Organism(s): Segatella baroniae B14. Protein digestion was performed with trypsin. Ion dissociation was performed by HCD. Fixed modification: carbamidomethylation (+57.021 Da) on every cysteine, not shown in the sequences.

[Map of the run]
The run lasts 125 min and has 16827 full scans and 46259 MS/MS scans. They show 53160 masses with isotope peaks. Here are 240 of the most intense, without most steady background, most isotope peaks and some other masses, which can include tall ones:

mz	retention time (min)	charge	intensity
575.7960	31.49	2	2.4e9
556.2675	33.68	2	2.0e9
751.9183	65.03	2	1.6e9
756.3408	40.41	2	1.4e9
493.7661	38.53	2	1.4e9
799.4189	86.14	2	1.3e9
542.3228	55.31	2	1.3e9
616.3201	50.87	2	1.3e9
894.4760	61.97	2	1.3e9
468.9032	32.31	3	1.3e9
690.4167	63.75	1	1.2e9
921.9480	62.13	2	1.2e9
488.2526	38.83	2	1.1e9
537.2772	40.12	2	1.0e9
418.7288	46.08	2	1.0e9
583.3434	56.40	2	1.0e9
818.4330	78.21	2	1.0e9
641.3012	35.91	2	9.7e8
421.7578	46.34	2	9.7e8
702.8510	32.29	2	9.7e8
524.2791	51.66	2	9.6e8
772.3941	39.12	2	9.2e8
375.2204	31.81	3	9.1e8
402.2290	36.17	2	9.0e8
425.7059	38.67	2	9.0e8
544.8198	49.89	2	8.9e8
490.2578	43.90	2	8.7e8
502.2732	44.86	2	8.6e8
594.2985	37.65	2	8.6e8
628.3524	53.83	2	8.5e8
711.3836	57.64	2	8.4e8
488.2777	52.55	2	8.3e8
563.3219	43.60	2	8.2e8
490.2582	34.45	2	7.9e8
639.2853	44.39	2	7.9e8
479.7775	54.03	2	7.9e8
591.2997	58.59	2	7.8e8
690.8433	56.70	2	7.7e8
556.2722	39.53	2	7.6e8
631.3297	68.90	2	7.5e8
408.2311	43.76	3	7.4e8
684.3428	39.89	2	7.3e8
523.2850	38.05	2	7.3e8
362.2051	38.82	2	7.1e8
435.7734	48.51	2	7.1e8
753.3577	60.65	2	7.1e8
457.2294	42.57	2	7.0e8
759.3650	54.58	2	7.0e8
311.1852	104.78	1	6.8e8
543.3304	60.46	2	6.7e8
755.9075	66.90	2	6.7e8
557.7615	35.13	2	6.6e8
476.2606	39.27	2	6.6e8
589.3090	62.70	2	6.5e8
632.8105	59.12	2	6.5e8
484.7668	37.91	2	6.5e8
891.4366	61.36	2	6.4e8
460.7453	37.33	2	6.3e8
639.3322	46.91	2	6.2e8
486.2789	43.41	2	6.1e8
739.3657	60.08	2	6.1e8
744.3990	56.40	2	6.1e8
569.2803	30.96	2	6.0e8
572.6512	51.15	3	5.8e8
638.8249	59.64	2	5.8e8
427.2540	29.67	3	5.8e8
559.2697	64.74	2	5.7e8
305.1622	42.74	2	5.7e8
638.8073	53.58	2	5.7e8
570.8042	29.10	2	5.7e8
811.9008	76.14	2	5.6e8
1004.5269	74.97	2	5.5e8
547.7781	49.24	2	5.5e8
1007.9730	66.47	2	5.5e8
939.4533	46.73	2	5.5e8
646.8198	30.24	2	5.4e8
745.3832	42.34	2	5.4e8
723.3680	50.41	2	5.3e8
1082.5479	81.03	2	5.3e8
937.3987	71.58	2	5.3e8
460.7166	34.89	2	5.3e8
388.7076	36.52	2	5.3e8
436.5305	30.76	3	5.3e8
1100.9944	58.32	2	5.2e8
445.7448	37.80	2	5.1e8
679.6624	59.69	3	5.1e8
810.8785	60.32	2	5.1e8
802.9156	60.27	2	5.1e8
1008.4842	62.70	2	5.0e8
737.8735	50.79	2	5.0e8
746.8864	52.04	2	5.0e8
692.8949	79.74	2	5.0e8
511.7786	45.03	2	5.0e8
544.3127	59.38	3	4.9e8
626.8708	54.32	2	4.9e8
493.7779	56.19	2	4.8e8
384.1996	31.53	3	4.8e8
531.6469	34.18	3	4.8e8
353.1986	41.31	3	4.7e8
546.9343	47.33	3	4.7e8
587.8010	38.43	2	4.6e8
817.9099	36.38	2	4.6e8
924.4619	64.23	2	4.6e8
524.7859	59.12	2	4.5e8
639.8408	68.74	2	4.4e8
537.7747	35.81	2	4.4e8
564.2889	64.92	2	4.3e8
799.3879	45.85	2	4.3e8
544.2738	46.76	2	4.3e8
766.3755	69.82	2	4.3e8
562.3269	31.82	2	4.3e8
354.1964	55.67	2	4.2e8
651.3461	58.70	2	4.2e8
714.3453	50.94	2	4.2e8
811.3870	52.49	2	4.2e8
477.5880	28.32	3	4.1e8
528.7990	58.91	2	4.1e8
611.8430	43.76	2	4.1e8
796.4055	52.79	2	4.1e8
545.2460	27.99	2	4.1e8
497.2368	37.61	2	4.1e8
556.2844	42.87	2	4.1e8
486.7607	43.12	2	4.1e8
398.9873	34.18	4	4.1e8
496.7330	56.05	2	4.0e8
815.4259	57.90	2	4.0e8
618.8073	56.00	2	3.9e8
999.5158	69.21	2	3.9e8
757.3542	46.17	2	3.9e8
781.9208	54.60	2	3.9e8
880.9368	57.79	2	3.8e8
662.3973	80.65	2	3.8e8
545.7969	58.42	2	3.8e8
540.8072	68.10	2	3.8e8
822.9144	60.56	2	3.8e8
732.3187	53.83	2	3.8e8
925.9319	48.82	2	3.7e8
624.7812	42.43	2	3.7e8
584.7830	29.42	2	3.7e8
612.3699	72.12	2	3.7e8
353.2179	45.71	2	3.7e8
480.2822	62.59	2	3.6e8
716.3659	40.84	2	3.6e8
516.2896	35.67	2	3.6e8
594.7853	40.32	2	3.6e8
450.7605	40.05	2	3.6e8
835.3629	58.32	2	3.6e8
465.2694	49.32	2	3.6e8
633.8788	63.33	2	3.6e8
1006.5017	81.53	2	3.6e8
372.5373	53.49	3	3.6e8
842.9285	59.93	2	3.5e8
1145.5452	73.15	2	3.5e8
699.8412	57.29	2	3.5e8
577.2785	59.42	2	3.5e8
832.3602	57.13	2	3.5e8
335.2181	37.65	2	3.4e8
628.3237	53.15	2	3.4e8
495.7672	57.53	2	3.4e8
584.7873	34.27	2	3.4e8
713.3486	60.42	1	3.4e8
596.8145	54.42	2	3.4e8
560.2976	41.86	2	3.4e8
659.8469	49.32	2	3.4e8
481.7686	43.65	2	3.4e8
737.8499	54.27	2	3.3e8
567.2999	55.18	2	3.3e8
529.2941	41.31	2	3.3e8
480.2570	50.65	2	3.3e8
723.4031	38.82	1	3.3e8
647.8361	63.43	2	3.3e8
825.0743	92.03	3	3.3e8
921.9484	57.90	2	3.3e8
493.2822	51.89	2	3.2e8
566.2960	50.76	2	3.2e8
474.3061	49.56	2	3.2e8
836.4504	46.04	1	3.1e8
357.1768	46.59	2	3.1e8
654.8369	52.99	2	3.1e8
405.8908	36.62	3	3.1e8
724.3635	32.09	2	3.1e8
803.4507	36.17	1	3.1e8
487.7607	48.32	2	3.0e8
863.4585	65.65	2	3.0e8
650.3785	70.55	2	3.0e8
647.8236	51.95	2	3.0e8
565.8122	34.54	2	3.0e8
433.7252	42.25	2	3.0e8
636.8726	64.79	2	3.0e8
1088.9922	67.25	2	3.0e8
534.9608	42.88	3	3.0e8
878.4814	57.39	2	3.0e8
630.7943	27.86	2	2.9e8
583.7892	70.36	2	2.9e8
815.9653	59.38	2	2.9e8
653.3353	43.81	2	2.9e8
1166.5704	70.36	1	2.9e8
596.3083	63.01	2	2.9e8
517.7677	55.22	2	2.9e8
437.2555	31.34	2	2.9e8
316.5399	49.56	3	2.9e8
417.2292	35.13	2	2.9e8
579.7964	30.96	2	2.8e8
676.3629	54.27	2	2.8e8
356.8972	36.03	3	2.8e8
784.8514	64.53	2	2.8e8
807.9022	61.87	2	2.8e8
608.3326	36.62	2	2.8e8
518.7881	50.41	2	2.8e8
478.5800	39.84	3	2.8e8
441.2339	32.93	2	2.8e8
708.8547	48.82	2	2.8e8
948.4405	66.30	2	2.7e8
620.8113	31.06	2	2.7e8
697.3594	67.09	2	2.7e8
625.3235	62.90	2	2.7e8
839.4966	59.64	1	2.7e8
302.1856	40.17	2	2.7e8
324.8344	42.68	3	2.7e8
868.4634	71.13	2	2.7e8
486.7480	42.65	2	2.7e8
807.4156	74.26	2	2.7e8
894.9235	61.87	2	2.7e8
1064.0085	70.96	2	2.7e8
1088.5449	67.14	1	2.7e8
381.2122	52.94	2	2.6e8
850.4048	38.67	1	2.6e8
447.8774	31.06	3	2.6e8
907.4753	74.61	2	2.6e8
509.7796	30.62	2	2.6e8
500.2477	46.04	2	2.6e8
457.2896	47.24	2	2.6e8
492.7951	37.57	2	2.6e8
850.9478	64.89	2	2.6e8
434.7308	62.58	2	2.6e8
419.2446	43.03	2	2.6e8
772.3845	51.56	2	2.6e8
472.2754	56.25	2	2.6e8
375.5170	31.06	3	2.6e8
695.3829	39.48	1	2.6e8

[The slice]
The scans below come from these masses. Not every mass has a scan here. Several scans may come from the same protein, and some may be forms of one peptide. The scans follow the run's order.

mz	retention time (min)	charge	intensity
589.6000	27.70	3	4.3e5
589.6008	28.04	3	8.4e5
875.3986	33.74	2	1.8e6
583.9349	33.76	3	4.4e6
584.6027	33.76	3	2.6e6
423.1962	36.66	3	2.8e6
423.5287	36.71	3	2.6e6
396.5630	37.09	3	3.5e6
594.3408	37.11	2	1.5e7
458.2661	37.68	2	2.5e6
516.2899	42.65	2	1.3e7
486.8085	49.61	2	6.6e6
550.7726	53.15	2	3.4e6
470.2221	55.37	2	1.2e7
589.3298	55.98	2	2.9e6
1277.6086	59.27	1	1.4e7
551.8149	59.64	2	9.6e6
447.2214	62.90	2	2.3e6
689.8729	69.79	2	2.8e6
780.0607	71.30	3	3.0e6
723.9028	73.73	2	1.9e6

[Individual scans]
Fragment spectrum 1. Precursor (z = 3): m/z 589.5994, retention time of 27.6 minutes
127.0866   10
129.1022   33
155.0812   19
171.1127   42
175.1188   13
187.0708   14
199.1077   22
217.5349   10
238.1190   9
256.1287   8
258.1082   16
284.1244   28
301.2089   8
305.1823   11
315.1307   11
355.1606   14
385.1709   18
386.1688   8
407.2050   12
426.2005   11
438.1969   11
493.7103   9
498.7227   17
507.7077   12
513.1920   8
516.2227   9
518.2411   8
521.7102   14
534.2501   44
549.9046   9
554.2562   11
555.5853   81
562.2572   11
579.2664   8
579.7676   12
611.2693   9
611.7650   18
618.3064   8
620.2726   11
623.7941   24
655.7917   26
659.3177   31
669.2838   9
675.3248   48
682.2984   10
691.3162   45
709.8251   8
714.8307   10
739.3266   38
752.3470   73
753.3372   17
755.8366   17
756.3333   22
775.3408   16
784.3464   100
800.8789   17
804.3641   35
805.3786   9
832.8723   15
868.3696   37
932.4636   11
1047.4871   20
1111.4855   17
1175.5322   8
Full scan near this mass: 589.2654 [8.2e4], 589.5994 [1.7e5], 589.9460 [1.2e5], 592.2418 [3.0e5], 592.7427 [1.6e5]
Assignments: 784.3464 (y(14)^2+), 555.5853 (y(15)^3+), 752.3470 (y(14)-CH4SO^2+), 675.3248 (y(6)-CH4SO), 691.3162 (y(12)^2+), 171.1127 (a(2)), 739.3266 (y(6)), 868.3696 (y(7)), 804.3641 (y(7)-CH4SO), 659.3177 (y(12)-CH4SO^2+), 284.1244 (int. PGE), 655.7917 (y(11)^2+), 623.7941 (y(11)-CH4SO^2+), 756.3333 (y(13)^2+ isotope), 199.1077 (b(2)), 1047.4871 (y(9)-CH4SO), 385.1709 (b(4)), 611.7650 (y(10)-NH3^2+), 1111.4855 (y(9)), 755.8366 (y(13)^2+), 258.1082 (int. GEA), 775.3408 (y(14)-H2O^2+), 832.8723 (y(15)^2+), 355.1606 (int. PGEA), 175.1188 (y(1)), 407.2050 (y(3)), 932.4636 (y(8)-CH4SO), 426.2005 (int. PGEAA), 620.2726 (y(10)^2+), 315.1307 (int. AQD), 554.2562 (int. PGEAAQ), 438.1969 (b(5)-H2O), 682.2984 (y(5)), 238.1190 (b(3)-H2O), 611.2693 (y(10)-H2O^2+), 518.2411 (y(4)-NH3), 256.1287 (b(3)), 386.1688 (int. AAQD), 618.3064 (y(5)-CH4SO)
Top hit: TPGEAAQDKEGM[Oxidation]QTMR at M+1 - 95%
Protein: Multimeric flavodoxin WrbA family protein (PBR_0834, D8E0K9, Segatella baroniae)

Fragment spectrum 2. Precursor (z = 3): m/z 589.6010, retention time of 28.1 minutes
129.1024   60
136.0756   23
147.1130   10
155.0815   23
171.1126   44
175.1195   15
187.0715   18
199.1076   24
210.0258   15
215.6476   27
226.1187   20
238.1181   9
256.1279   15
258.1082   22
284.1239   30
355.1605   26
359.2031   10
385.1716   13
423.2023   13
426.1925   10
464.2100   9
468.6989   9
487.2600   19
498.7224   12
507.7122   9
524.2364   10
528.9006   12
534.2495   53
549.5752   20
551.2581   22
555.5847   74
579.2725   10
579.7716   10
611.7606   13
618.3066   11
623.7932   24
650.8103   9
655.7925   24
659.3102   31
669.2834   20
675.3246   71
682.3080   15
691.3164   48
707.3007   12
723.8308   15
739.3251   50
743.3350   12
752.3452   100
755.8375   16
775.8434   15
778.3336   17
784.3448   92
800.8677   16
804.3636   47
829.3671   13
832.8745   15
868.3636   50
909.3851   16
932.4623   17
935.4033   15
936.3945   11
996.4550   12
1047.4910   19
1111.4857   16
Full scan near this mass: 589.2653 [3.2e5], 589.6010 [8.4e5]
Assignments: 752.3452 (y(14)-CH4SO^2+), 784.3448 (y(14)^2+), 555.5847 (y(15)^3+), 675.3246 (y(6)-CH4SO), 739.3251 (y(6)), 868.3636 (y(7)), 691.3164 (y(12)^2+), 804.3636 (y(7)-CH4SO), 171.1126 (a(2)), 659.3102 (y(12)-CH4SO^2+), 284.1239 (int. PGE), 355.1605 (int. PGEA), 655.7925 (y(11)^2+), 623.7932 (y(11)-CH4SO^2+), 199.1076 (b(2)), 551.2581 (y(4)), 258.1082 (int. GEA), 487.2600 (y(4)-CH4SO), 1047.4910 (y(9)-CH4SO), 932.4623 (y(8)-CH4SO), 755.8375 (y(13)^2+), 800.8677 (y(15)-CH4SO^2+), 1111.4857 (y(9)), 682.3080 (y(5)), 723.8308 (y(13)-CH4SO^2+), 832.8745 (y(15)^2+), 256.1279 (b(3)), 775.8434 (y(14)-NH3^2+), 175.1195 (y(1)), 385.1716 (b(4)), 611.7606 (y(10)-NH3^2+), 423.2023 (y(3)), 996.4550 (y(8)), 618.3066 (y(5)-CH4SO), 359.2031 (y(3)-CH4SO), 238.1181 (b(3)-H2O)
Top hit: TPGEAAQDKEGMQTM[Oxidation]R at M+1 - 99%
Protein: Multimeric flavodoxin WrbA family protein (PBR_0834, D8E0K9, Segatella baroniae)

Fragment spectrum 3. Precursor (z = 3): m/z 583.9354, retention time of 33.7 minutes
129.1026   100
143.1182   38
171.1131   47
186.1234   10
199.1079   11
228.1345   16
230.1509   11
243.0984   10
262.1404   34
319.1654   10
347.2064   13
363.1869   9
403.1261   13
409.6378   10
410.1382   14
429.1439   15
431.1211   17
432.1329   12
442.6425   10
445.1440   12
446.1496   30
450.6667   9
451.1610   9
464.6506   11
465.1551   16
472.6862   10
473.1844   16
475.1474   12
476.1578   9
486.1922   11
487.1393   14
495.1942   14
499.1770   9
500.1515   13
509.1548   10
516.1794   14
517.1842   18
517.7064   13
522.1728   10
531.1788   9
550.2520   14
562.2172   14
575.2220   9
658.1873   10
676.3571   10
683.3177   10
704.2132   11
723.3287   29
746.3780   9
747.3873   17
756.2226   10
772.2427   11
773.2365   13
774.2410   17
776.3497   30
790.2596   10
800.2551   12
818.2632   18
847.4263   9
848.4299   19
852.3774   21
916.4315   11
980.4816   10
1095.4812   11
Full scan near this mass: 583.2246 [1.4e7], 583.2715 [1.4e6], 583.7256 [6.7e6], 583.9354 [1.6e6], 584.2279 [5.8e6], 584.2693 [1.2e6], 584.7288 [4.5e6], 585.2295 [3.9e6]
Assignments: 171.1131 (a(2)), 776.3497 (y(14)^2+), 723.3287 (y(6)), 852.3774 (y(7)), 228.1345 (a(3)), 550.2520 (y(15)^3+), 199.1079 (b(2)), 683.3177 (y(12)^2+)
Top hit: TPGEAAQDKEGMQTMR - 90%
Protein: Multimeric flavodoxin WrbA family protein (PBR_0834, D8E0K9, Segatella baroniae)

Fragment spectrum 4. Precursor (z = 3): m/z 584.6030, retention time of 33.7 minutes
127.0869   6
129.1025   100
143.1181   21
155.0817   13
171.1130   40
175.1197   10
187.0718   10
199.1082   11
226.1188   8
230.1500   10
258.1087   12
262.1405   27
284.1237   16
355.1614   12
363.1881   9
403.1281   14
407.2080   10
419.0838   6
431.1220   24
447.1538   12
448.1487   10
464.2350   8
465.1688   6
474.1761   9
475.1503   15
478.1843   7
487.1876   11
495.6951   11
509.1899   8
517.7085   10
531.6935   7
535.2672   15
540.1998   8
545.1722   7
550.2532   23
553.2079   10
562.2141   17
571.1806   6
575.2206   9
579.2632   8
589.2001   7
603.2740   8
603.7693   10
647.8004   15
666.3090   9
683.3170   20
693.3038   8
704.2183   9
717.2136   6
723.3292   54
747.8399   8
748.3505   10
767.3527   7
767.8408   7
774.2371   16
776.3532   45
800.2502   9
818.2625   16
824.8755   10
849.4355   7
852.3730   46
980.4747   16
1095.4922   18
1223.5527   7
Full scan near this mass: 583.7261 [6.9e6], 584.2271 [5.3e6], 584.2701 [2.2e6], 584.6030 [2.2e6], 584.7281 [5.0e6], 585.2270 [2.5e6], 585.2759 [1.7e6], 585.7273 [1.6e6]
Assignments: 723.3292 (y(6)), 852.3730 (y(7)), 776.3532 (y(14)^2+), 171.1130 (a(2)), 550.2532 (y(15)^3+), 683.3170 (y(12)^2+), 1095.4922 (y(9)), 980.4747 (y(8)), 284.1237 (int. PGE), 647.8004 (y(11)^2+), 535.2672 (y(4)), 355.1614 (int. PGEA), 258.1087 (int. GEA), 199.1082 (b(2)), 175.1197 (y(1)), 603.7693 (y(10)-NH3^2+), 407.2080 (y(3)), 824.8755 (y(15)^2+), 666.3090 (y(5)), 747.8399 (y(13)^2+), 603.2740 (y(10)-H2O^2+), 767.8408 (y(14)-NH3^2+), 1223.5527 (y(10)), 767.3527 (y(14)-H2O^2+)
Top hit: TPGEAAQDKEGMQTMR at M+2 - 99%
Protein: Multimeric flavodoxin WrbA family protein (PBR_0834, D8E0K9, Segatella baroniae)

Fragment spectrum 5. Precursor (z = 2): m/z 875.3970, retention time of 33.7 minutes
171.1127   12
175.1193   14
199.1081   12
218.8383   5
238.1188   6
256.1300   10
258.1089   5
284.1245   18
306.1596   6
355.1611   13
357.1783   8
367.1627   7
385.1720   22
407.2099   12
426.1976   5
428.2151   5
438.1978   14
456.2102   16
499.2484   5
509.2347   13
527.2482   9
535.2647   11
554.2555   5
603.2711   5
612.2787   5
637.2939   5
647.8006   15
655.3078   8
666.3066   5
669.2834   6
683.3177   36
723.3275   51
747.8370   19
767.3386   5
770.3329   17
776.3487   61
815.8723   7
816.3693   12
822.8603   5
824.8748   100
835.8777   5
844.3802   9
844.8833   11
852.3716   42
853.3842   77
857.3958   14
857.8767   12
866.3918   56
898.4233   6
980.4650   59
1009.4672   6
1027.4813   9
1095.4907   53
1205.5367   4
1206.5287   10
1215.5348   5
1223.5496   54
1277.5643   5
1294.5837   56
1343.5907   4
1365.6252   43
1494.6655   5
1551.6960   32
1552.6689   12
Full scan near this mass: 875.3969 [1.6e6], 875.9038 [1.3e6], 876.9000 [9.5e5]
The same neutral mass as scan 3, at another charge and at about the same time. The peaks in common include that scan's b(2), y(6), y(7), y(12)^2+ and y(14)^2+.
Assignments: 824.8748 (y(15)^2+), 776.3487 (y(14)^2+), 980.4650 (y(8)), 866.3918 (parent-H2O^2+), 1294.5837 (y(11)), 1223.5496 (y(10)), 1095.4907 (y(9)), 723.3275 (y(6)), 1365.6252 (y(12)), 852.3716 (y(7)), 683.3177 (y(12)^2+), 1551.6960 (y(14)), 385.1720 (b(4)), 747.8370 (y(13)^2+), 284.1245 (int. PGE), 770.3329 (b(8)), 456.2102 (b(5)), 647.8006 (y(11)^2+), 175.1193 (y(1)), 438.1978 (b(5)-H2O), 355.1611 (int. PGEA), 509.2347 (b(6)-H2O), 407.2099 (y(3)), 171.1127 (a(2)), 816.3693 (y(15)-NH3^2+), 199.1081 (b(2)), 535.2647 (y(4)), 1206.5287 (y(10)-NH3), 256.1300 (b(3)), 527.2482 (b(6)), 655.3078 (b(7)), 357.1783 (a(4)), 367.1627 (b(4)-H2O), 815.8723 (y(15)-H2O^2+), 898.4233 (b(9)), 306.1596 (y(2)), 1009.4672 (b(10)-H2O), 238.1188 (b(3)-H2O), 767.3386 (y(14)-H2O^2+), 1494.6655 (y(13)), 499.2484 (a(6)), 554.2555 (int. PGEAAQ), 666.3066 (y(5)), 1277.5643 (y(11)-NH3), 637.2939 (b(7)-H2O), 426.1976 (int. PGEAA), 612.2787 (y(10)^2+), 428.2151 (a(5)), 258.1089 (int. GEA), 603.2711 (y(10)-H2O^2+), 1215.5348 (b(12)), 1343.5907 (b(13)), 1205.5367 (y(10)-H2O)
Top hit: TPGEAAQDKEGMQTMR - 99%
Protein: Multimeric flavodoxin WrbA family protein (PBR_0834, D8E0K9, Segatella baroniae)

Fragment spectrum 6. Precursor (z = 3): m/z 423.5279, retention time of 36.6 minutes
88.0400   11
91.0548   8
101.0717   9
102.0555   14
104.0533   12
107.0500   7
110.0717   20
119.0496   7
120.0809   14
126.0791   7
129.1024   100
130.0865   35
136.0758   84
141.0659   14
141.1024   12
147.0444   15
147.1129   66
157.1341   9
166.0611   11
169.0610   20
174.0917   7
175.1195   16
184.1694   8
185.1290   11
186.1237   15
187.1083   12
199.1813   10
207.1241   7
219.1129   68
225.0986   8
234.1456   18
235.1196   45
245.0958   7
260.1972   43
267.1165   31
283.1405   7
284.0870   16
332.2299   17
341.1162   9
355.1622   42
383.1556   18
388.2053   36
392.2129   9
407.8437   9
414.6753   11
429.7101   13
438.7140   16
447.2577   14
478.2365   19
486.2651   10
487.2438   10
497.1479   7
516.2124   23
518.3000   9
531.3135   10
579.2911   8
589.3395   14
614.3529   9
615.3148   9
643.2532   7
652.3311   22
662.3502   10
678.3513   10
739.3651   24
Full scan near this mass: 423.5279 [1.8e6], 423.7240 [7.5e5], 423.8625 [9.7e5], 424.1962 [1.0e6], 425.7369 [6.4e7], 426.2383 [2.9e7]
Assignments: 129.1024 (y(1)-H2O), 136.0758 (Imm-Y), 147.1129 (y(1)), 130.0865 (y(1)-NH3), 267.1165 (a(2)), 739.3651 (y(7)), 652.3311 (y(6)), 110.0717 (Imm-H), 478.2365 (y(9)-H2O^2+), 234.1456 (y(2)), 438.7140 (y(8)^2+), 429.7101 (y(8)-H2O^2+), 104.0533 (Imm-M), 487.2438 (y(9)^2+), 392.2129 (y(4))
Top hit: YMPHSPYSASK at M+1 - 90%
Protein: dTDP-glucose 4,6-dehydratase (rfbB_1, D8E099, Segatella baroniae)

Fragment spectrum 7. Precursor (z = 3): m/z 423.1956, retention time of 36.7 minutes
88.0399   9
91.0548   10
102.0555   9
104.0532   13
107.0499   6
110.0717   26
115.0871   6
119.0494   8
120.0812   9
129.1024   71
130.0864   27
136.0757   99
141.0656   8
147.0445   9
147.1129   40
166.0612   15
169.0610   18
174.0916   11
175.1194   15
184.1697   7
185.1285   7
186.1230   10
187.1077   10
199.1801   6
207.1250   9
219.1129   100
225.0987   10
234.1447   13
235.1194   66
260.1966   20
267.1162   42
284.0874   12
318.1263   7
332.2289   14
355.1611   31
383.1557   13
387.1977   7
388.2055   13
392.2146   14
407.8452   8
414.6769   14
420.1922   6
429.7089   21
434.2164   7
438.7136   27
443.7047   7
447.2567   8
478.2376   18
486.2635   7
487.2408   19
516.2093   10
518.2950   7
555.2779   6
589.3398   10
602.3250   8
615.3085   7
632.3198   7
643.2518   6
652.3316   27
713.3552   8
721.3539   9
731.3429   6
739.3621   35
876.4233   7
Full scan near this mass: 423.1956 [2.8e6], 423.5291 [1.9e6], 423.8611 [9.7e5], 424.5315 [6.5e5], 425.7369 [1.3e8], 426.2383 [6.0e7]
Assignments: 136.0757 (Imm-Y), 129.1024 (y(1)-H2O), 267.1162 (a(2)), 147.1129 (y(1)), 739.3621 (y(7)), 652.3316 (y(6)), 130.0864 (y(1)-NH3), 438.7136 (y(8)^2+), 110.0717 (Imm-H), 429.7089 (y(8)-H2O^2+), 487.2408 (y(9)^2+), 478.2376 (y(9)-H2O^2+), 392.2146 (y(4)), 104.0532 (Imm-M), 234.1447 (y(2)), 721.3539 (y(7)-H2O), 876.4233 (y(8)), 555.2779 (y(5))
Top hit: YMPHSPYSASK - 99%
Protein: dTDP-glucose 4,6-dehydratase (rfbB_1, D8E099, Segatella baroniae)

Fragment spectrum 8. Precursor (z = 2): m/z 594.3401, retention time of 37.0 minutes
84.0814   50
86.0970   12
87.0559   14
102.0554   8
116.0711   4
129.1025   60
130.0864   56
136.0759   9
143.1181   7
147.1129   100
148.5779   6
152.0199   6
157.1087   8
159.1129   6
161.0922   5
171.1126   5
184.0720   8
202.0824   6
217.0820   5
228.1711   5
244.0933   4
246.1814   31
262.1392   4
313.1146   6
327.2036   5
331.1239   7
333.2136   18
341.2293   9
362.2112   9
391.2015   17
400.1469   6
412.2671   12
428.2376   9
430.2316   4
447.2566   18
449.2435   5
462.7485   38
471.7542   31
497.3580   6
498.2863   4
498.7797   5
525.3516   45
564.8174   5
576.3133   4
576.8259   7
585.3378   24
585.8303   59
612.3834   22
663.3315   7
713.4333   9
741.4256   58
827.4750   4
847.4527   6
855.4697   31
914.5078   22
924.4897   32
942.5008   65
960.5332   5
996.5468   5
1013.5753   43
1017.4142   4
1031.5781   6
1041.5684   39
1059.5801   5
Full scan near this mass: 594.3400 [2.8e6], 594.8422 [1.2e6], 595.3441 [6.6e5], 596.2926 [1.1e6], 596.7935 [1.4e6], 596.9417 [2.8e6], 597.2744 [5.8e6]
Assignments: 147.1129 (y(1)), 942.5008 (b(9)), 129.1025 (y(1)-H2O), 585.8303 (parent-NH3^2+), 741.4256 (b(7)), 130.0864 (y(1)-NH3), 84.0814 (Imm-K-NH3), 525.3516 (b(5)), 1013.5753 (a(10)), 1041.5684 (b(10)), 462.7485 (b(9)-H2O^2+), 924.4897 (b(9)-H2O), 471.7542 (b(9)^2+), 246.1814 (y(2)), 855.4697 (b(8)), 585.3378 (parent-H2O^2+), 914.5078 (a(9)), 612.3834 (b(6)), 447.2566 (y(4)), 333.2136 (y(3)), 87.0559 (Imm-N), 86.0970 (Imm-L/I), 412.2671 (b(4)), 713.4333 (a(7)), 341.2293 (b(3)), 362.2112 (b(7)-H2O^2+), 428.2376 (b(8)^2+), 102.0554 (Imm-E), 184.0720 (int. NS-H2O), 663.3315 (y(6)), 331.1239 (int. SEN), 202.0824 (int. NS), 497.3580 (a(5)), 847.4527 (y(8)), 313.1146 (int. SEN-H2O), 1031.5781 (y(10)), 217.0820 (int. SE), 960.5332 (y(9)), 228.1711 (y(2)-H2O), 430.2316 (y(4)-NH3), 244.0933 (int. EN), 827.4750 (a(8))
Top hit: RAIALSENSVK - 99%
Protein: Cytidine/deoxycytidylate deaminase family protein (PBR_0962, D8DXB5, Segatella baroniae)

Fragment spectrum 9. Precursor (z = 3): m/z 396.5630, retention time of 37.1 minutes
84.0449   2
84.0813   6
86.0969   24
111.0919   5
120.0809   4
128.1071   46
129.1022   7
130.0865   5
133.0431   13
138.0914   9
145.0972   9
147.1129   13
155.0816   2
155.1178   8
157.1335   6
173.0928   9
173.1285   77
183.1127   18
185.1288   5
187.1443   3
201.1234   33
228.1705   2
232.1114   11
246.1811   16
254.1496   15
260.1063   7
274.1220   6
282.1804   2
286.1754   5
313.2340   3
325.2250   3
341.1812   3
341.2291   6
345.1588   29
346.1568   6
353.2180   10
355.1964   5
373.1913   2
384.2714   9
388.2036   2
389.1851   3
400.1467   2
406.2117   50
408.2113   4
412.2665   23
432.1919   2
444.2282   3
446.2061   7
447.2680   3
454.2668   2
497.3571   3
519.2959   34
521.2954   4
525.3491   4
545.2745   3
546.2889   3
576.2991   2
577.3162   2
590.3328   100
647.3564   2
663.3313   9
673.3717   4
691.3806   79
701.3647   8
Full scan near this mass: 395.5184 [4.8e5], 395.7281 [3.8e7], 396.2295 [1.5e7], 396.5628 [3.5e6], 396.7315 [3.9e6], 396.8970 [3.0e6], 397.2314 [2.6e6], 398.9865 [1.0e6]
The same neutral mass as scan 8, at another charge and at about the same time. The peaks in common include that scan's b(3), b(4), b(5), y(1), y(2) and y(6).
Assignments: 86.0969 (Imm-L/I), 412.2665 (b(4)), 246.1811 (y(2)), 147.1129 (y(1)), 663.3313 (y(6)), 384.2714 (a(4)), 129.1022 (y(1)-H2O), 341.2291 (b(3)), 84.0813 (Imm-K-NH3), 130.0865 (y(1)-NH3), 525.3491 (b(5)), 313.2340 (a(3)), 497.3571 (a(5)), 576.2991 (y(5)), 84.0449 (Imm-E-H2O), 228.1705 (y(2)-H2O)
Top hit: RAIALSENSVK - 90%
Protein: Cytidine/deoxycytidylate deaminase family protein (PBR_0962, D8DXB5, Segatella baroniae)
Probably co-isolated: VTAICVK (2+, m/z 395.73): 201.1234 (b(2)), 406.2117 (y(3)), 519.2959 (y(4)), 545.2745 (b(5)), 590.3328 (y(5)), 691.3806 (y(6))

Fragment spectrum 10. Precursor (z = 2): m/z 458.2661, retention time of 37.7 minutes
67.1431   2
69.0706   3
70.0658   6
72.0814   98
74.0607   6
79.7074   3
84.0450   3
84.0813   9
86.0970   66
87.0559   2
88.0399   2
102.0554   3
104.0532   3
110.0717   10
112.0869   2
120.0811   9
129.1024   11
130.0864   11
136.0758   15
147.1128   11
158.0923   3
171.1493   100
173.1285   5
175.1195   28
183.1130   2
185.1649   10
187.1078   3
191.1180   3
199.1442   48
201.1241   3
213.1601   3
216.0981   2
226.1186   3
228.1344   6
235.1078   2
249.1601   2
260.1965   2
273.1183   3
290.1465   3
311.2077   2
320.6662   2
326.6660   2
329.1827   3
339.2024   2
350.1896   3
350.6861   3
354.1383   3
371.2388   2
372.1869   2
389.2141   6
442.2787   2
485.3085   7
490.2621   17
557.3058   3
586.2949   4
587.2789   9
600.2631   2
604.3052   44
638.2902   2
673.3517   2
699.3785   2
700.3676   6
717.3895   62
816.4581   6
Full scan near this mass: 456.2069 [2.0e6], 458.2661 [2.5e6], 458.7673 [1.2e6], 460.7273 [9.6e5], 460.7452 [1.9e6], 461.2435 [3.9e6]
Assignments: 171.1493 (a(2)), 72.0814 (Imm-V), 86.0970 (Imm-L/I), 717.3895 (y(6)), 199.1442 (b(2)), 604.3052 (y(5)), 175.1195 (y(1)), 490.2621 (y(4)), 185.1649 (int. VI-CO), 587.2789 (y(5)-NH3), 74.0607 (Imm-T), 389.2141 (y(3)), 228.1344 (int. IN), 816.4581 (y(7)), 700.3676 (y(6)-NH3), 173.1285 (int. TV-CO), 586.2949 (y(5)-H2O), 290.1465 (y(2)), 273.1183 (y(2)-NH3), 201.1241 (int. TV), 329.1827 (int. INT), 213.1601 (int. VI), 350.1896 (y(6)-H2O^2+), 158.0923 (y(1)-NH3), 350.6861 (y(6)-NH3^2+), 183.1130 (int. TV-H2O), 87.0559 (Imm-N), 699.3785 (y(6)-H2O), 216.0981 (int. NT), 88.0399 (Imm-D), 112.0869 (Imm-R-NH3), 372.1869 (y(3)-NH3)
Top hit: VVINTVDR - 99%
Protein: dTDP-glucose 4,6-dehydratase (rfbB_1, D8E099, Segatella baroniae)

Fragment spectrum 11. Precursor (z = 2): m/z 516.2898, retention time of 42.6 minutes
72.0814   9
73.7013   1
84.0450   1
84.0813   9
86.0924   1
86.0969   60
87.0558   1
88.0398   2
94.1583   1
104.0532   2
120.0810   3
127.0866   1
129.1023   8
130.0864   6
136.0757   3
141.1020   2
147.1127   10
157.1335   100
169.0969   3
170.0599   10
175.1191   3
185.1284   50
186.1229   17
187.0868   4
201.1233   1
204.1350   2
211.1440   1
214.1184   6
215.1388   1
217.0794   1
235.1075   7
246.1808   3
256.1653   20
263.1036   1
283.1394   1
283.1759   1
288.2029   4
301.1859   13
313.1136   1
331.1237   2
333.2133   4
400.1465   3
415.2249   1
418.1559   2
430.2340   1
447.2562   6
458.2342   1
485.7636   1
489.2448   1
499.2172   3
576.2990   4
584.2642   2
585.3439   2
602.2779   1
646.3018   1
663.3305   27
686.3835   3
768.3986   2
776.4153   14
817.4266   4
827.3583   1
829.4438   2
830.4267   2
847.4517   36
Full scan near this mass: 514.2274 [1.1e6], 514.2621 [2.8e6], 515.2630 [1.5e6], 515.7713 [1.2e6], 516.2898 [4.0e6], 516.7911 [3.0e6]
Compared with scan 8, the neutral mass is about 156.10 Da lighter. Recurring here: scan 8's y(1), y(2), y(3), y(4), y(6) and y(8). Moved by the same mass: that scan's b(3) to 185.1284 (b(2) here), b(4) to 256.1653 (b(3) here).
Assignments: 157.1335 (a(2)), 86.0969 (Imm-L/I), 185.1284 (b(2)), 847.4517 (y(8)), 663.3305 (y(6)), 256.1653 (b(3)), 776.4153 (y(7)), 147.1127 (y(1)), 84.0813 (Imm-K-NH3), 72.0814 (Imm-V), 129.1023 (y(1)-H2O), 130.0864 (y(1)-NH3), 447.2562 (y(4)), 576.2990 (y(5)), 333.2133 (y(3)), 246.1808 (y(2)), 418.1559 (int. SENS), 331.1237 (int. SEN), 829.4438 (y(8)-H2O), 830.4267 (y(8)-NH3), 415.2249 (y(8)-H2O^2+), 201.1233 (int. LS), 430.2340 (y(4)-NH3), 87.0558 (Imm-N), 84.0450 (Imm-E-H2O), 313.1136 (int. SEN-H2O), 646.3018 (y(6)-NH3)
Top hit: AIALSENSVK - 99%
Protein: Cytidine/deoxycytidylate deaminase family protein (PBR_0962, D8DXB5, Segatella baroniae)

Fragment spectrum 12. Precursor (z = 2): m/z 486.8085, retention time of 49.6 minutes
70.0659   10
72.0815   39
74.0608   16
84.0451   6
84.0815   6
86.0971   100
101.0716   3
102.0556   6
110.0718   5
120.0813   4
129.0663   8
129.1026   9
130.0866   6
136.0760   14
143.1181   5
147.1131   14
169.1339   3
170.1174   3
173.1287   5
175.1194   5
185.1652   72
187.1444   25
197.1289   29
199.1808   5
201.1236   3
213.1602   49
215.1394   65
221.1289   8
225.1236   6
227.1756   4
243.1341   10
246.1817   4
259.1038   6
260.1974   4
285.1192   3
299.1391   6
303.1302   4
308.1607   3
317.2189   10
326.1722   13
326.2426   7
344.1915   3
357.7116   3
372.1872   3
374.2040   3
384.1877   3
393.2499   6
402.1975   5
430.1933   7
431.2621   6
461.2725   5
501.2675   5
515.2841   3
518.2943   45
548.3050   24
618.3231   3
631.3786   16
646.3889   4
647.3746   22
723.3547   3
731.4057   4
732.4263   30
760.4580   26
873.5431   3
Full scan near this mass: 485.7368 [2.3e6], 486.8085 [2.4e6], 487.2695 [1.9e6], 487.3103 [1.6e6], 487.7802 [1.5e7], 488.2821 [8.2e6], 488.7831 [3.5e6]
Assignments: 86.0971 (Imm-L/I), 185.1652 (a(2)), 213.1602 (b(2)), 72.0815 (Imm-V), 760.4580 (y(8)), 548.3050 (y(6)), 647.3746 (y(7)), 147.1131 (y(1)), 317.2189 (y(3)), 129.1026 (y(1)-H2O), 326.2426 (b(3)), 84.0815 (Imm-K-NH3), 130.0866 (y(1)-NH3), 199.1808 (int. LL-CO), 461.2725 (y(5)), 246.1817 (y(2)), 227.1756 (int. LL), 303.1302 (int. SGSA), 873.5431 (y(9))
Top hit: VLLVSGSAVK - 99%
Protein: Multimeric flavodoxin WrbA family protein (PBR_0834, D8E0K9, Segatella baroniae)
Probably co-isolated: EITLSNGLK (2+, m/z 487.78): 243.1341 (b(2)), 260.1974 (y(2)), 431.2621 (y(4)), 518.2943 (y(5)), 631.3786 (y(6)), 732.4263 (y(7))

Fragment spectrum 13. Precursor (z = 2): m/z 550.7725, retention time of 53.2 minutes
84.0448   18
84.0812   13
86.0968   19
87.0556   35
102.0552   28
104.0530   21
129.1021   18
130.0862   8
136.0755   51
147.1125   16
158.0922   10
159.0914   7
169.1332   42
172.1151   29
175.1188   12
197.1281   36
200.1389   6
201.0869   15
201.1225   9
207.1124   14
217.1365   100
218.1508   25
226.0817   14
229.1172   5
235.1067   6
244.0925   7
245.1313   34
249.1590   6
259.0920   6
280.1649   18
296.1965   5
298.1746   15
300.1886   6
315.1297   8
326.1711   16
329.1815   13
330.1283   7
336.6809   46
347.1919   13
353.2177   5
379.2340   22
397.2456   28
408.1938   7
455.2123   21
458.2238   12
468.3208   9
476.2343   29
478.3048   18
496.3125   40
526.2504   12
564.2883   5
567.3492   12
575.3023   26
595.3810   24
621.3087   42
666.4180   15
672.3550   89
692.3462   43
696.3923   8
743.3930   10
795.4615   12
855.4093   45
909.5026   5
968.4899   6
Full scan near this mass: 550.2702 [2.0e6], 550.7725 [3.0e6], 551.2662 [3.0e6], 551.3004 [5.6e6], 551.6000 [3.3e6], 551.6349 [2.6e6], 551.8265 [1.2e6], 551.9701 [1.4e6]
Assignments: 217.1365 (a(2)), 136.0755 (Imm-Y), 855.4093 (y(8)), 692.3462 (y(7)), 621.3087 (y(6)), 87.0556 (Imm-N), 245.1313 (b(2)), 476.2343 (y(9)-NH3^2+), 104.0530 (Imm-M), 86.0968 (Imm-L/I), 175.1188 (y(1)), 158.0922 (y(1)-NH3), 408.1938 (b(3)), 968.4899 (y(9)), 564.2883 (y(5))
Top hit: MLYAGGNAFR at M+1 - 99%
Protein: Multimeric flavodoxin WrbA family protein (PBR_0834, D8E0K9, Segatella baroniae)

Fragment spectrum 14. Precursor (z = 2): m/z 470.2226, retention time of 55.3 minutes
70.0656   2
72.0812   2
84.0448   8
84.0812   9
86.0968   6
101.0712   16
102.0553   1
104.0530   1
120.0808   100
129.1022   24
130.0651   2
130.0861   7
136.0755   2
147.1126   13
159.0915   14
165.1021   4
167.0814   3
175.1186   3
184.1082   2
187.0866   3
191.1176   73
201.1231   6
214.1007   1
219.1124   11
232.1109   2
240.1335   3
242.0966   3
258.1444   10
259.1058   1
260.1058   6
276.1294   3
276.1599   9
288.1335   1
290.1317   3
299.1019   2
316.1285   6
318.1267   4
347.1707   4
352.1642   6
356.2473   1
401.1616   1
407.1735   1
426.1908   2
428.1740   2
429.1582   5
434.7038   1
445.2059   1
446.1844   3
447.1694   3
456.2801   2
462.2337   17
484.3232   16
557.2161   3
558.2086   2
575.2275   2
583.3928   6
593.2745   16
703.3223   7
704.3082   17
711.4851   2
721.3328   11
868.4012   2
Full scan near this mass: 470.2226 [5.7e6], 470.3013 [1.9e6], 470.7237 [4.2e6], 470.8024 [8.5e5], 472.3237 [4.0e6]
Assignments: 120.0808 (Imm-F), 191.1176 (a(2)), 129.1022 (y(1)-H2O), 704.3082 (y(5)-NH3), 462.2337 (y(3)), 101.0712 (Imm-Q), 593.2745 (y(4)), 159.0915 (Imm-W), 147.1126 (y(1)), 721.3328 (y(5)), 219.1124 (b(2)), 258.1444 (y(2)-H2O), 84.0812 (Imm-K-NH3), 84.0448 (Imm-E-H2O), 130.0861 (y(1)-NH3), 703.3223 (y(5)-H2O), 352.1642 (y(5)-H2O^2+), 260.1058 (int. QM), 316.1285 (int. WE), 429.1582 (int. MWE-H2O), 318.1267 (int. MW), 347.1707 (b(3)), 446.1844 (int. QMW), 290.1317 (int. MW-CO), 447.1694 (int. MWE), 575.2275 (int. QMWE), 232.1109 (int. QM-CO), 426.1908 (y(6)-NH3^2+), 868.4012 (y(6)), 407.1735 (int. FQM), 288.1335 (y(4)-H2O^2+), 445.2059 (y(3)-NH3), 434.7038 (y(6)^2+), 104.0530 (Imm-M), 102.0553 (Imm-E)
Top hit: AFQMWEK - 99%
Protein: Cytidine/deoxycytidylate deaminase family protein (PBR_0962, D8DXB5, Segatella baroniae)
Probably co-isolated: DLKVPVLR (2+, m/z 470.30): 175.1186 (y(1)), 456.2801 (b(4)), 484.3232 (y(4)), 583.3928 (y(5)), 711.4851 (y(6))

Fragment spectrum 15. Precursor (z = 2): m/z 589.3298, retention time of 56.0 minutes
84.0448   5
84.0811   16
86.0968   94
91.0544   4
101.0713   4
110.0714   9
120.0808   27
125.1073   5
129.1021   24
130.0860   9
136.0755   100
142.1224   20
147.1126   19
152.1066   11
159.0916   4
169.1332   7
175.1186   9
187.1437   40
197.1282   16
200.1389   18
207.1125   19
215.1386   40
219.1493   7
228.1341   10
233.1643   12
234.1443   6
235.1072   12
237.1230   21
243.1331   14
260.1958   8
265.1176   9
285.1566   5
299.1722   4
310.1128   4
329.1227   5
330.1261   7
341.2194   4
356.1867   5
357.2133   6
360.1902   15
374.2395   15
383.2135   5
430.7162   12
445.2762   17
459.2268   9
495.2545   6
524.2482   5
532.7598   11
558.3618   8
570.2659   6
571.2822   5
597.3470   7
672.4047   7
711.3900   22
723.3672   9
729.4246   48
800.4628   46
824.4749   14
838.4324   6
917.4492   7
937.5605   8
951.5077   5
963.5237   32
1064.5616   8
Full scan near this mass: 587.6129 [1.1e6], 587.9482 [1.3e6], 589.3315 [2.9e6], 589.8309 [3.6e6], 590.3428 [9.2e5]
Assignments: 136.0755 (Imm-Y), 86.0968 (Imm-L/I), 729.4246 (y(7)), 800.4628 (y(8)), 187.1437 (a(2)), 215.1386 (b(2)), 963.5237 (y(9)), 129.1021 (y(1)-H2O), 237.1230 (int. TY-CO), 207.1125 (int. YA-CO), 147.1126 (y(1)), 200.1389 (int. NL-CO), 445.2762 (y(4)), 84.0811 (Imm-K-NH3), 197.1282 (b(2)-H2O), 374.2395 (y(3)), 360.1902 (b(3)-H2O), 235.1072 (int. YA), 228.1341 (int. NL), 130.0860 (y(1)-NH3), 265.1176 (int. TY), 260.1958 (y(2)), 558.3618 (y(5)), 672.4047 (y(6)), 357.2133 (y(3)-NH3), 285.1566 (int. GNL), 299.1722 (int. NLA)
Top hit: LTYAGNLANLK - 99%
Protein: dTDP-glucose 4,6-dehydratase (rfbB_1, D8E099, Segatella baroniae)
Probably co-isolated: IFGHDIFNSK (2+, m/z 589.30): 234.1443 (y(2)), 495.2545 (y(4)), 570.2659 (b(5)), 723.3672 (y(6)), 917.4492 (y(8))

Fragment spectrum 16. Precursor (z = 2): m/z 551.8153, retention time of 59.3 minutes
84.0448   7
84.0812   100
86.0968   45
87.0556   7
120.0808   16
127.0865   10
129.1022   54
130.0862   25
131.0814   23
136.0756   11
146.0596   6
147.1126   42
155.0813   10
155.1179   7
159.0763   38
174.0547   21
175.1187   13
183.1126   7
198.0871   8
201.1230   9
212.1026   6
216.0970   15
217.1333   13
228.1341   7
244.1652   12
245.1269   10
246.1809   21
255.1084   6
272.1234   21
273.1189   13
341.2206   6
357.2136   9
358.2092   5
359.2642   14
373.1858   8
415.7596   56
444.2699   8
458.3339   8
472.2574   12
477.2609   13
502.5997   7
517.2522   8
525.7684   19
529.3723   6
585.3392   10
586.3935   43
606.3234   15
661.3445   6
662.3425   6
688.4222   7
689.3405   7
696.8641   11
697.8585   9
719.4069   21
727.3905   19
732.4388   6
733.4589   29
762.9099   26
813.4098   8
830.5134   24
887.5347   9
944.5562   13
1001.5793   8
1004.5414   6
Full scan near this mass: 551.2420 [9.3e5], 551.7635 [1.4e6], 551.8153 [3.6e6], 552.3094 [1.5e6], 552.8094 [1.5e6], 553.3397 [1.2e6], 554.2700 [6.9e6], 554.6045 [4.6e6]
Assignments: 84.0812 (Imm-K-NH3), 415.7596 (y(8)^2+), 129.1022 (y(1)-H2O), 86.0968 (Imm-L/I), 586.3935 (y(6)), 147.1126 (y(1)), 159.0763 (b(2)), 733.4589 (y(7)), 130.0862 (y(1)-NH3), 830.5134 (y(8)), 131.0814 (a(2)), 246.1809 (y(2)), 120.0808 (Imm-F), 216.0970 (b(3)), 359.2642 (y(3)), 944.5562 (y(10)), 273.1189 (b(4)), 217.1333 (int. PF-CO), 472.2574 (int. PFGAV), 155.0813 (int. GP), 127.0865 (int. GP-CO), 245.1269 (int. PF), 585.3392 (int. PFGAVI), 887.5347 (y(9)), 458.3339 (y(4)), 373.1858 (int. PFGA), 444.2699 (y(9)^2+), 1001.5793 (y(11)), 198.0871 (b(3)-H2O), 228.1341 (int. GAV), 529.3723 (y(5)), 255.1084 (b(4)-H2O), 341.2206 (int. GAVI), 212.1026 (int. GGP)
Top hit: TGGGPFGAVIVK - 99%
Protein: Cytidine/deoxycytidylate deaminase family protein (PBR_0962, D8DXB5, Segatella baroniae)
Probably co-isolated: VGDIITFNPK (2+, m/z 552.31): 244.1652 (y(2)), 272.1234 (b(3)), 358.2092 (y(3)), 606.3234 (y(5)), 719.4069 (y(6)), 1004.5414 (y(9))

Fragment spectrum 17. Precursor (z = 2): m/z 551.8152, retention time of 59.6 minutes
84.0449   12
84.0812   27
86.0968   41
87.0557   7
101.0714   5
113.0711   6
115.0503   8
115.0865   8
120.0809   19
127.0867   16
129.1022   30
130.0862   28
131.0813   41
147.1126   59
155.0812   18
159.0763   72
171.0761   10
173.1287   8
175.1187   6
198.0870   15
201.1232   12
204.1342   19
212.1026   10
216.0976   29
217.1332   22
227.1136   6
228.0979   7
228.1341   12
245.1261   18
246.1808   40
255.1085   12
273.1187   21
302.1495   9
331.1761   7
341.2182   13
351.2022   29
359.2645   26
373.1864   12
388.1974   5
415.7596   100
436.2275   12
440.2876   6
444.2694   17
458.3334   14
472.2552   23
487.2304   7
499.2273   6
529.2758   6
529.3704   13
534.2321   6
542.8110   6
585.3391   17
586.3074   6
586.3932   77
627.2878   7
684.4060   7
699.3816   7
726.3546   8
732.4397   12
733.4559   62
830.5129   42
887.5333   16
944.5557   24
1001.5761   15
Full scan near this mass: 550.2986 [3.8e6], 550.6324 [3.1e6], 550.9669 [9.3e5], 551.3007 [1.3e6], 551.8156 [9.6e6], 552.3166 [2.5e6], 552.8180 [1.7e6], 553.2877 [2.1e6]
The same precursor as scan 16 and at about the same time. The peaks in common include that scan's y(6), y(7), y(8), y(8)^2+, y(9), y(9)^2+, y(10) and y(11).
Assignments: 415.7596 (y(8)^2+), 586.3932 (y(6)), 159.0763 (b(2)), 733.4559 (y(7)), 147.1126 (y(1)), 830.5129 (y(8)), 131.0813 (a(2)), 86.0968 (Imm-L/I), 246.1808 (y(2)), 129.1022 (y(1)-H2O), 216.0976 (b(3)), 130.0862 (y(1)-NH3), 84.0812 (Imm-K-NH3), 359.2645 (y(3)), 944.5557 (y(10)), 472.2552 (int. PFGAV), 273.1187 (b(4)), 120.0809 (Imm-F), 245.1261 (a(4)), 155.0812 (int. GP), 585.3391 (int. PFGAVI), 444.2694 (y(9)^2+), 887.5333 (y(9)), 127.0867 (int. GP-CO), 198.0870 (b(3)-H2O), 1001.5761 (y(11)), 458.3334 (y(4)), 529.3704 (y(5)), 341.2182 (int. GAVI), 228.1341 (int. GAV), 255.1085 (b(4)-H2O), 373.1864 (int. PFGA), 212.1026 (int. GGP), 302.1495 (int. GPF), 115.0503 (int. GG), 726.3546 (b(9)-H2O), 627.2878 (b(8)-H2O), 87.0557 (int. GG-CO), 499.2273 (b(6)-H2O), 542.8110 (parent-H2O^2+)
Top hit: TGGGPFGAVIVK - 99%
Protein: Cytidine/deoxycytidylate deaminase family protein (PBR_0962, D8DXB5, Segatella baroniae)

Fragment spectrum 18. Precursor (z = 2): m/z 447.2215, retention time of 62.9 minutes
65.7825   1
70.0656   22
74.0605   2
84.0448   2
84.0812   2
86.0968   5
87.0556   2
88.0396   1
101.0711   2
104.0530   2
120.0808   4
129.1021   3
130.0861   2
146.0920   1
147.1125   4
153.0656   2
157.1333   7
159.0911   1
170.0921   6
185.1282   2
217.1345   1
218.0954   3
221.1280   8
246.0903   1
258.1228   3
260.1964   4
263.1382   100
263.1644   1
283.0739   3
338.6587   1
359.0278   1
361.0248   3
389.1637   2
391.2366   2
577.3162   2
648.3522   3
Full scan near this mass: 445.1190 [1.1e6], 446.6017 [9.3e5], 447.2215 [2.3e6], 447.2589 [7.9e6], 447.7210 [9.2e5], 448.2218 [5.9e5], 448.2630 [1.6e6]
Assignments: 86.0968 (Imm-L/I), 147.1125 (y(1)), 260.1964 (y(2)), 218.0954 (a(2)), 648.3522 (y(5)), 129.1021 (y(1)-H2O), 130.0861 (y(1)-NH3), 84.0812 (Imm-K-NH3), 577.3162 (y(4)), 391.2366 (y(3)), 104.0530 (Imm-M), 87.0556 (a(1)), 246.0903 (b(2)), 159.0911 (Imm-W)
Top hit: NMAWMLK - 99%
Protein: Multimeric flavodoxin WrbA family protein (PBR_0834, D8E0K9, Segatella baroniae)

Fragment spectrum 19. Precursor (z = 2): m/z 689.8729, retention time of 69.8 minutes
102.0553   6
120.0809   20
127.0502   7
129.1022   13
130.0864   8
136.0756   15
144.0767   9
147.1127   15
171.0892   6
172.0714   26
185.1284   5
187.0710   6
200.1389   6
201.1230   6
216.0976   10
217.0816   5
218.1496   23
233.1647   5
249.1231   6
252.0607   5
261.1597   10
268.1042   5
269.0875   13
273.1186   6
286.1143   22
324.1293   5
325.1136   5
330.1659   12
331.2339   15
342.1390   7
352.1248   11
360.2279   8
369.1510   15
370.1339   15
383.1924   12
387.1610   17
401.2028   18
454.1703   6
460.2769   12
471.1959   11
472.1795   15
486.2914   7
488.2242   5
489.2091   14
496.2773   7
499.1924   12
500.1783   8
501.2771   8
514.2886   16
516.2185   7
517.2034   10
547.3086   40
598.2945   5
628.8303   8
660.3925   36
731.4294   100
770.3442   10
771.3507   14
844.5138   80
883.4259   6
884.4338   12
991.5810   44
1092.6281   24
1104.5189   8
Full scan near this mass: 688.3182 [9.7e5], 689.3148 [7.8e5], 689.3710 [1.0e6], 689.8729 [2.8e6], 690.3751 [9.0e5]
Assignments: 731.4294 (y(7)), 844.5138 (y(8)), 991.5810 (y(9)), 547.3086 (y(5)), 660.3925 (y(6)), 172.0714 (b(2)), 1092.6281 (y(10)), 218.1496 (y(2)), 286.1143 (b(3)), 120.0809 (Imm-F), 401.2028 (int. ALSE), 387.1610 (b(4)), 370.1339 (b(4)-NH3), 147.1127 (y(1)), 369.1510 (b(4)-H2O), 331.2339 (y(3)), 129.1022 (y(1)-H2O), 269.0875 (b(3)-NH3), 330.1659 (int. LSE), 460.2769 (y(4)), 517.2034 (b(5)-NH3), 216.0976 (int. NT), 261.1597 (int. FI), 144.0767 (a(2)), 130.0864 (y(1)-NH3), 516.2185 (b(5)-H2O), 273.1186 (int. GNT), 249.1231 (int. TF), 201.1230 (y(2)-NH3), 102.0553 (Imm-E), 200.1389 (y(2)-H2O), 268.1042 (b(3)-H2O), 217.0816 (int. SE), 233.1647 (int. FI-CO), 185.1284 (int. IA)
Top hit: NGNTFIALSEIAK at M+1 - 99%
Protein: Multimeric flavodoxin WrbA family protein (PBR_0834, D8E0K9, Segatella baroniae)

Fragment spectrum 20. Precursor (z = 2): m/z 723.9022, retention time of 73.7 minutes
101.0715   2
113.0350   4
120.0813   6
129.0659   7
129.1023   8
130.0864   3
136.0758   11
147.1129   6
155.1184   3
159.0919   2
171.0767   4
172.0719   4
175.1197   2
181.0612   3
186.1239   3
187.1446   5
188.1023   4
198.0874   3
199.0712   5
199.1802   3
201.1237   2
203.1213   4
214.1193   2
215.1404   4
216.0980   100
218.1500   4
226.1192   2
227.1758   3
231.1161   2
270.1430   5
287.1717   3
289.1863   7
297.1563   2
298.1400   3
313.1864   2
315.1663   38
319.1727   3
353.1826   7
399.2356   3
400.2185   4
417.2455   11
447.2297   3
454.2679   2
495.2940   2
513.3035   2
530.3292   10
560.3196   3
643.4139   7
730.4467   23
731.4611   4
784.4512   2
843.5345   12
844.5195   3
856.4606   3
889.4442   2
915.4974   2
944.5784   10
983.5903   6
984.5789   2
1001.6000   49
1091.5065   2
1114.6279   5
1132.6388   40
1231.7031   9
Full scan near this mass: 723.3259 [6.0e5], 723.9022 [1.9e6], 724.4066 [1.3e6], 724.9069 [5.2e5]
Assignments: 216.0980 (b(2)), 1001.6000 (y(10)), 1132.6388 (y(11)), 315.1663 (b(3)), 730.4467 (y(7)), 843.5345 (y(8)), 417.2455 (y(4)), 530.3292 (y(5)), 944.5784 (y(9)), 1231.7031 (y(12)), 129.1023 (y(1)-H2O), 289.1863 (y(3)), 643.4139 (y(6)), 147.1129 (y(1)), 983.5903 (y(10)-H2O), 199.0712 (b(2)-NH3), 187.1446 (int. TL-CO), 1114.6279 (y(11)-H2O), 188.1023 (a(2)), 400.2185 (y(4)-NH3), 203.1213 (int. VM-CO), 215.1404 (int. TL), 218.1500 (y(2)), 399.2356 (y(4)-H2O), 198.0874 (b(2)-H2O), 130.0864 (y(1)-NH3), 227.1758 (int. LL), 298.1400 (b(3)-NH3), 287.1717 (a(3)), 199.1802 (int. LL-CO), 186.1239 (int. NV-CO), 101.0715 (Imm-Q), 984.5789 (y(10)-NH3), 297.1563 (b(3)-H2O), 513.3035 (y(5)-NH3), 313.1864 (int. LQA), 201.1237 (y(2)-NH3), 231.1161 (int. VM), 214.1193 (int. NV)
Top hit: TNVMGTLSLLQAAK - 99%
Protein: dTDP-glucose 4,6-dehydratase (rfbB_1, D8E099, Segatella baroniae)

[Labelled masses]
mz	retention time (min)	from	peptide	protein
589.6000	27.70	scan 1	TPGEAAQDKEGM[Oxidation]QTMR at M+1	Multimeric flavodoxin WrbA family protein (D8E0K9)
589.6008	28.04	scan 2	TPGEAAQDKEGMQTM[Oxidation]R at M+1	Multimeric flavodoxin WrbA family protein (D8E0K9)
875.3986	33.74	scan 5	TPGEAAQDKEGMQTMR	Multimeric flavodoxin WrbA family protein (D8E0K9)
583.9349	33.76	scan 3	TPGEAAQDKEGMQTMR	Multimeric flavodoxin WrbA family protein (D8E0K9)
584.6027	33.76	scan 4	TPGEAAQDKEGMQTMR at M+2	Multimeric flavodoxin WrbA family protein (D8E0K9)
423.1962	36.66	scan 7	YMPHSPYSASK	dTDP-glucose 4,6-dehydratase (D8E099)
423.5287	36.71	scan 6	YMPHSPYSASK at M+1	dTDP-glucose 4,6-dehydratase (D8E099)
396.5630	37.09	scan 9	RAIALSENSVK	Cytidine/deoxycytidylate deaminase family protein (D8DXB5)
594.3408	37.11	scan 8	RAIALSENSVK	Cytidine/deoxycytidylate deaminase family protein (D8DXB5)
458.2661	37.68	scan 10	VVINTVDR	dTDP-glucose 4,6-dehydratase (D8E099)
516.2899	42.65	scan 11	AIALSENSVK	Cytidine/deoxycytidylate deaminase family protein (D8DXB5)
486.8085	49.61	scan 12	VLLVSGSAVK	Multimeric flavodoxin WrbA family protein (D8E0K9)
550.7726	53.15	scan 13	MLYAGGNAFR at M+1	Multimeric flavodoxin WrbA family protein (D8E0K9)
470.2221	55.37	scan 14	AFQMWEK	Cytidine/deoxycytidylate deaminase family protein (D8DXB5)
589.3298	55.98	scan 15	LTYAGNLANLK	dTDP-glucose 4,6-dehydratase (D8E099)
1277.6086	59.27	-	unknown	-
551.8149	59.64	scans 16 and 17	TGGGPFGAVIVK	Cytidine/deoxycytidylate deaminase family protein (D8DXB5)
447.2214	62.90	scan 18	NMAWMLK	Multimeric flavodoxin WrbA family protein (D8E0K9)
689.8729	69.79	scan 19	NGNTFIALSEIAK at M+1	Multimeric flavodoxin WrbA family protein (D8E0K9)
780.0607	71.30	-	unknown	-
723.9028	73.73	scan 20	TNVMGTLSLLQAAK	dTDP-glucose 4,6-dehydratase (D8E099)

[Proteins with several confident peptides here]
- Scans 1, 2, 3, 4, 5, 12, 13, 18 and 19: 5 peptides of Multimeric flavodoxin WrbA family protein (PBR_0834, D8E0K9, Segatella baroniae). These scans cover residues 4-26, 104-113, 159-174 and 179-185 of its 208 residues.
- Scans 6, 7, 10, 15 and 20: 4 peptides of dTDP-glucose 4,6-dehydratase (rfbB_1, D8E099, Segatella baroniae). These scans cover residues 39-49, 104-117, 189-199 and 300-307 of its 389 residues.
- Scans 8, 9, 11, 14, 16 and 17: 4 peptides of Cytidine/deoxycytidylate deaminase family protein (PBR_0962, D8DXB5, Segatella baroniae). These scans cover residues 9-31 and 142-148 of its 155 residues.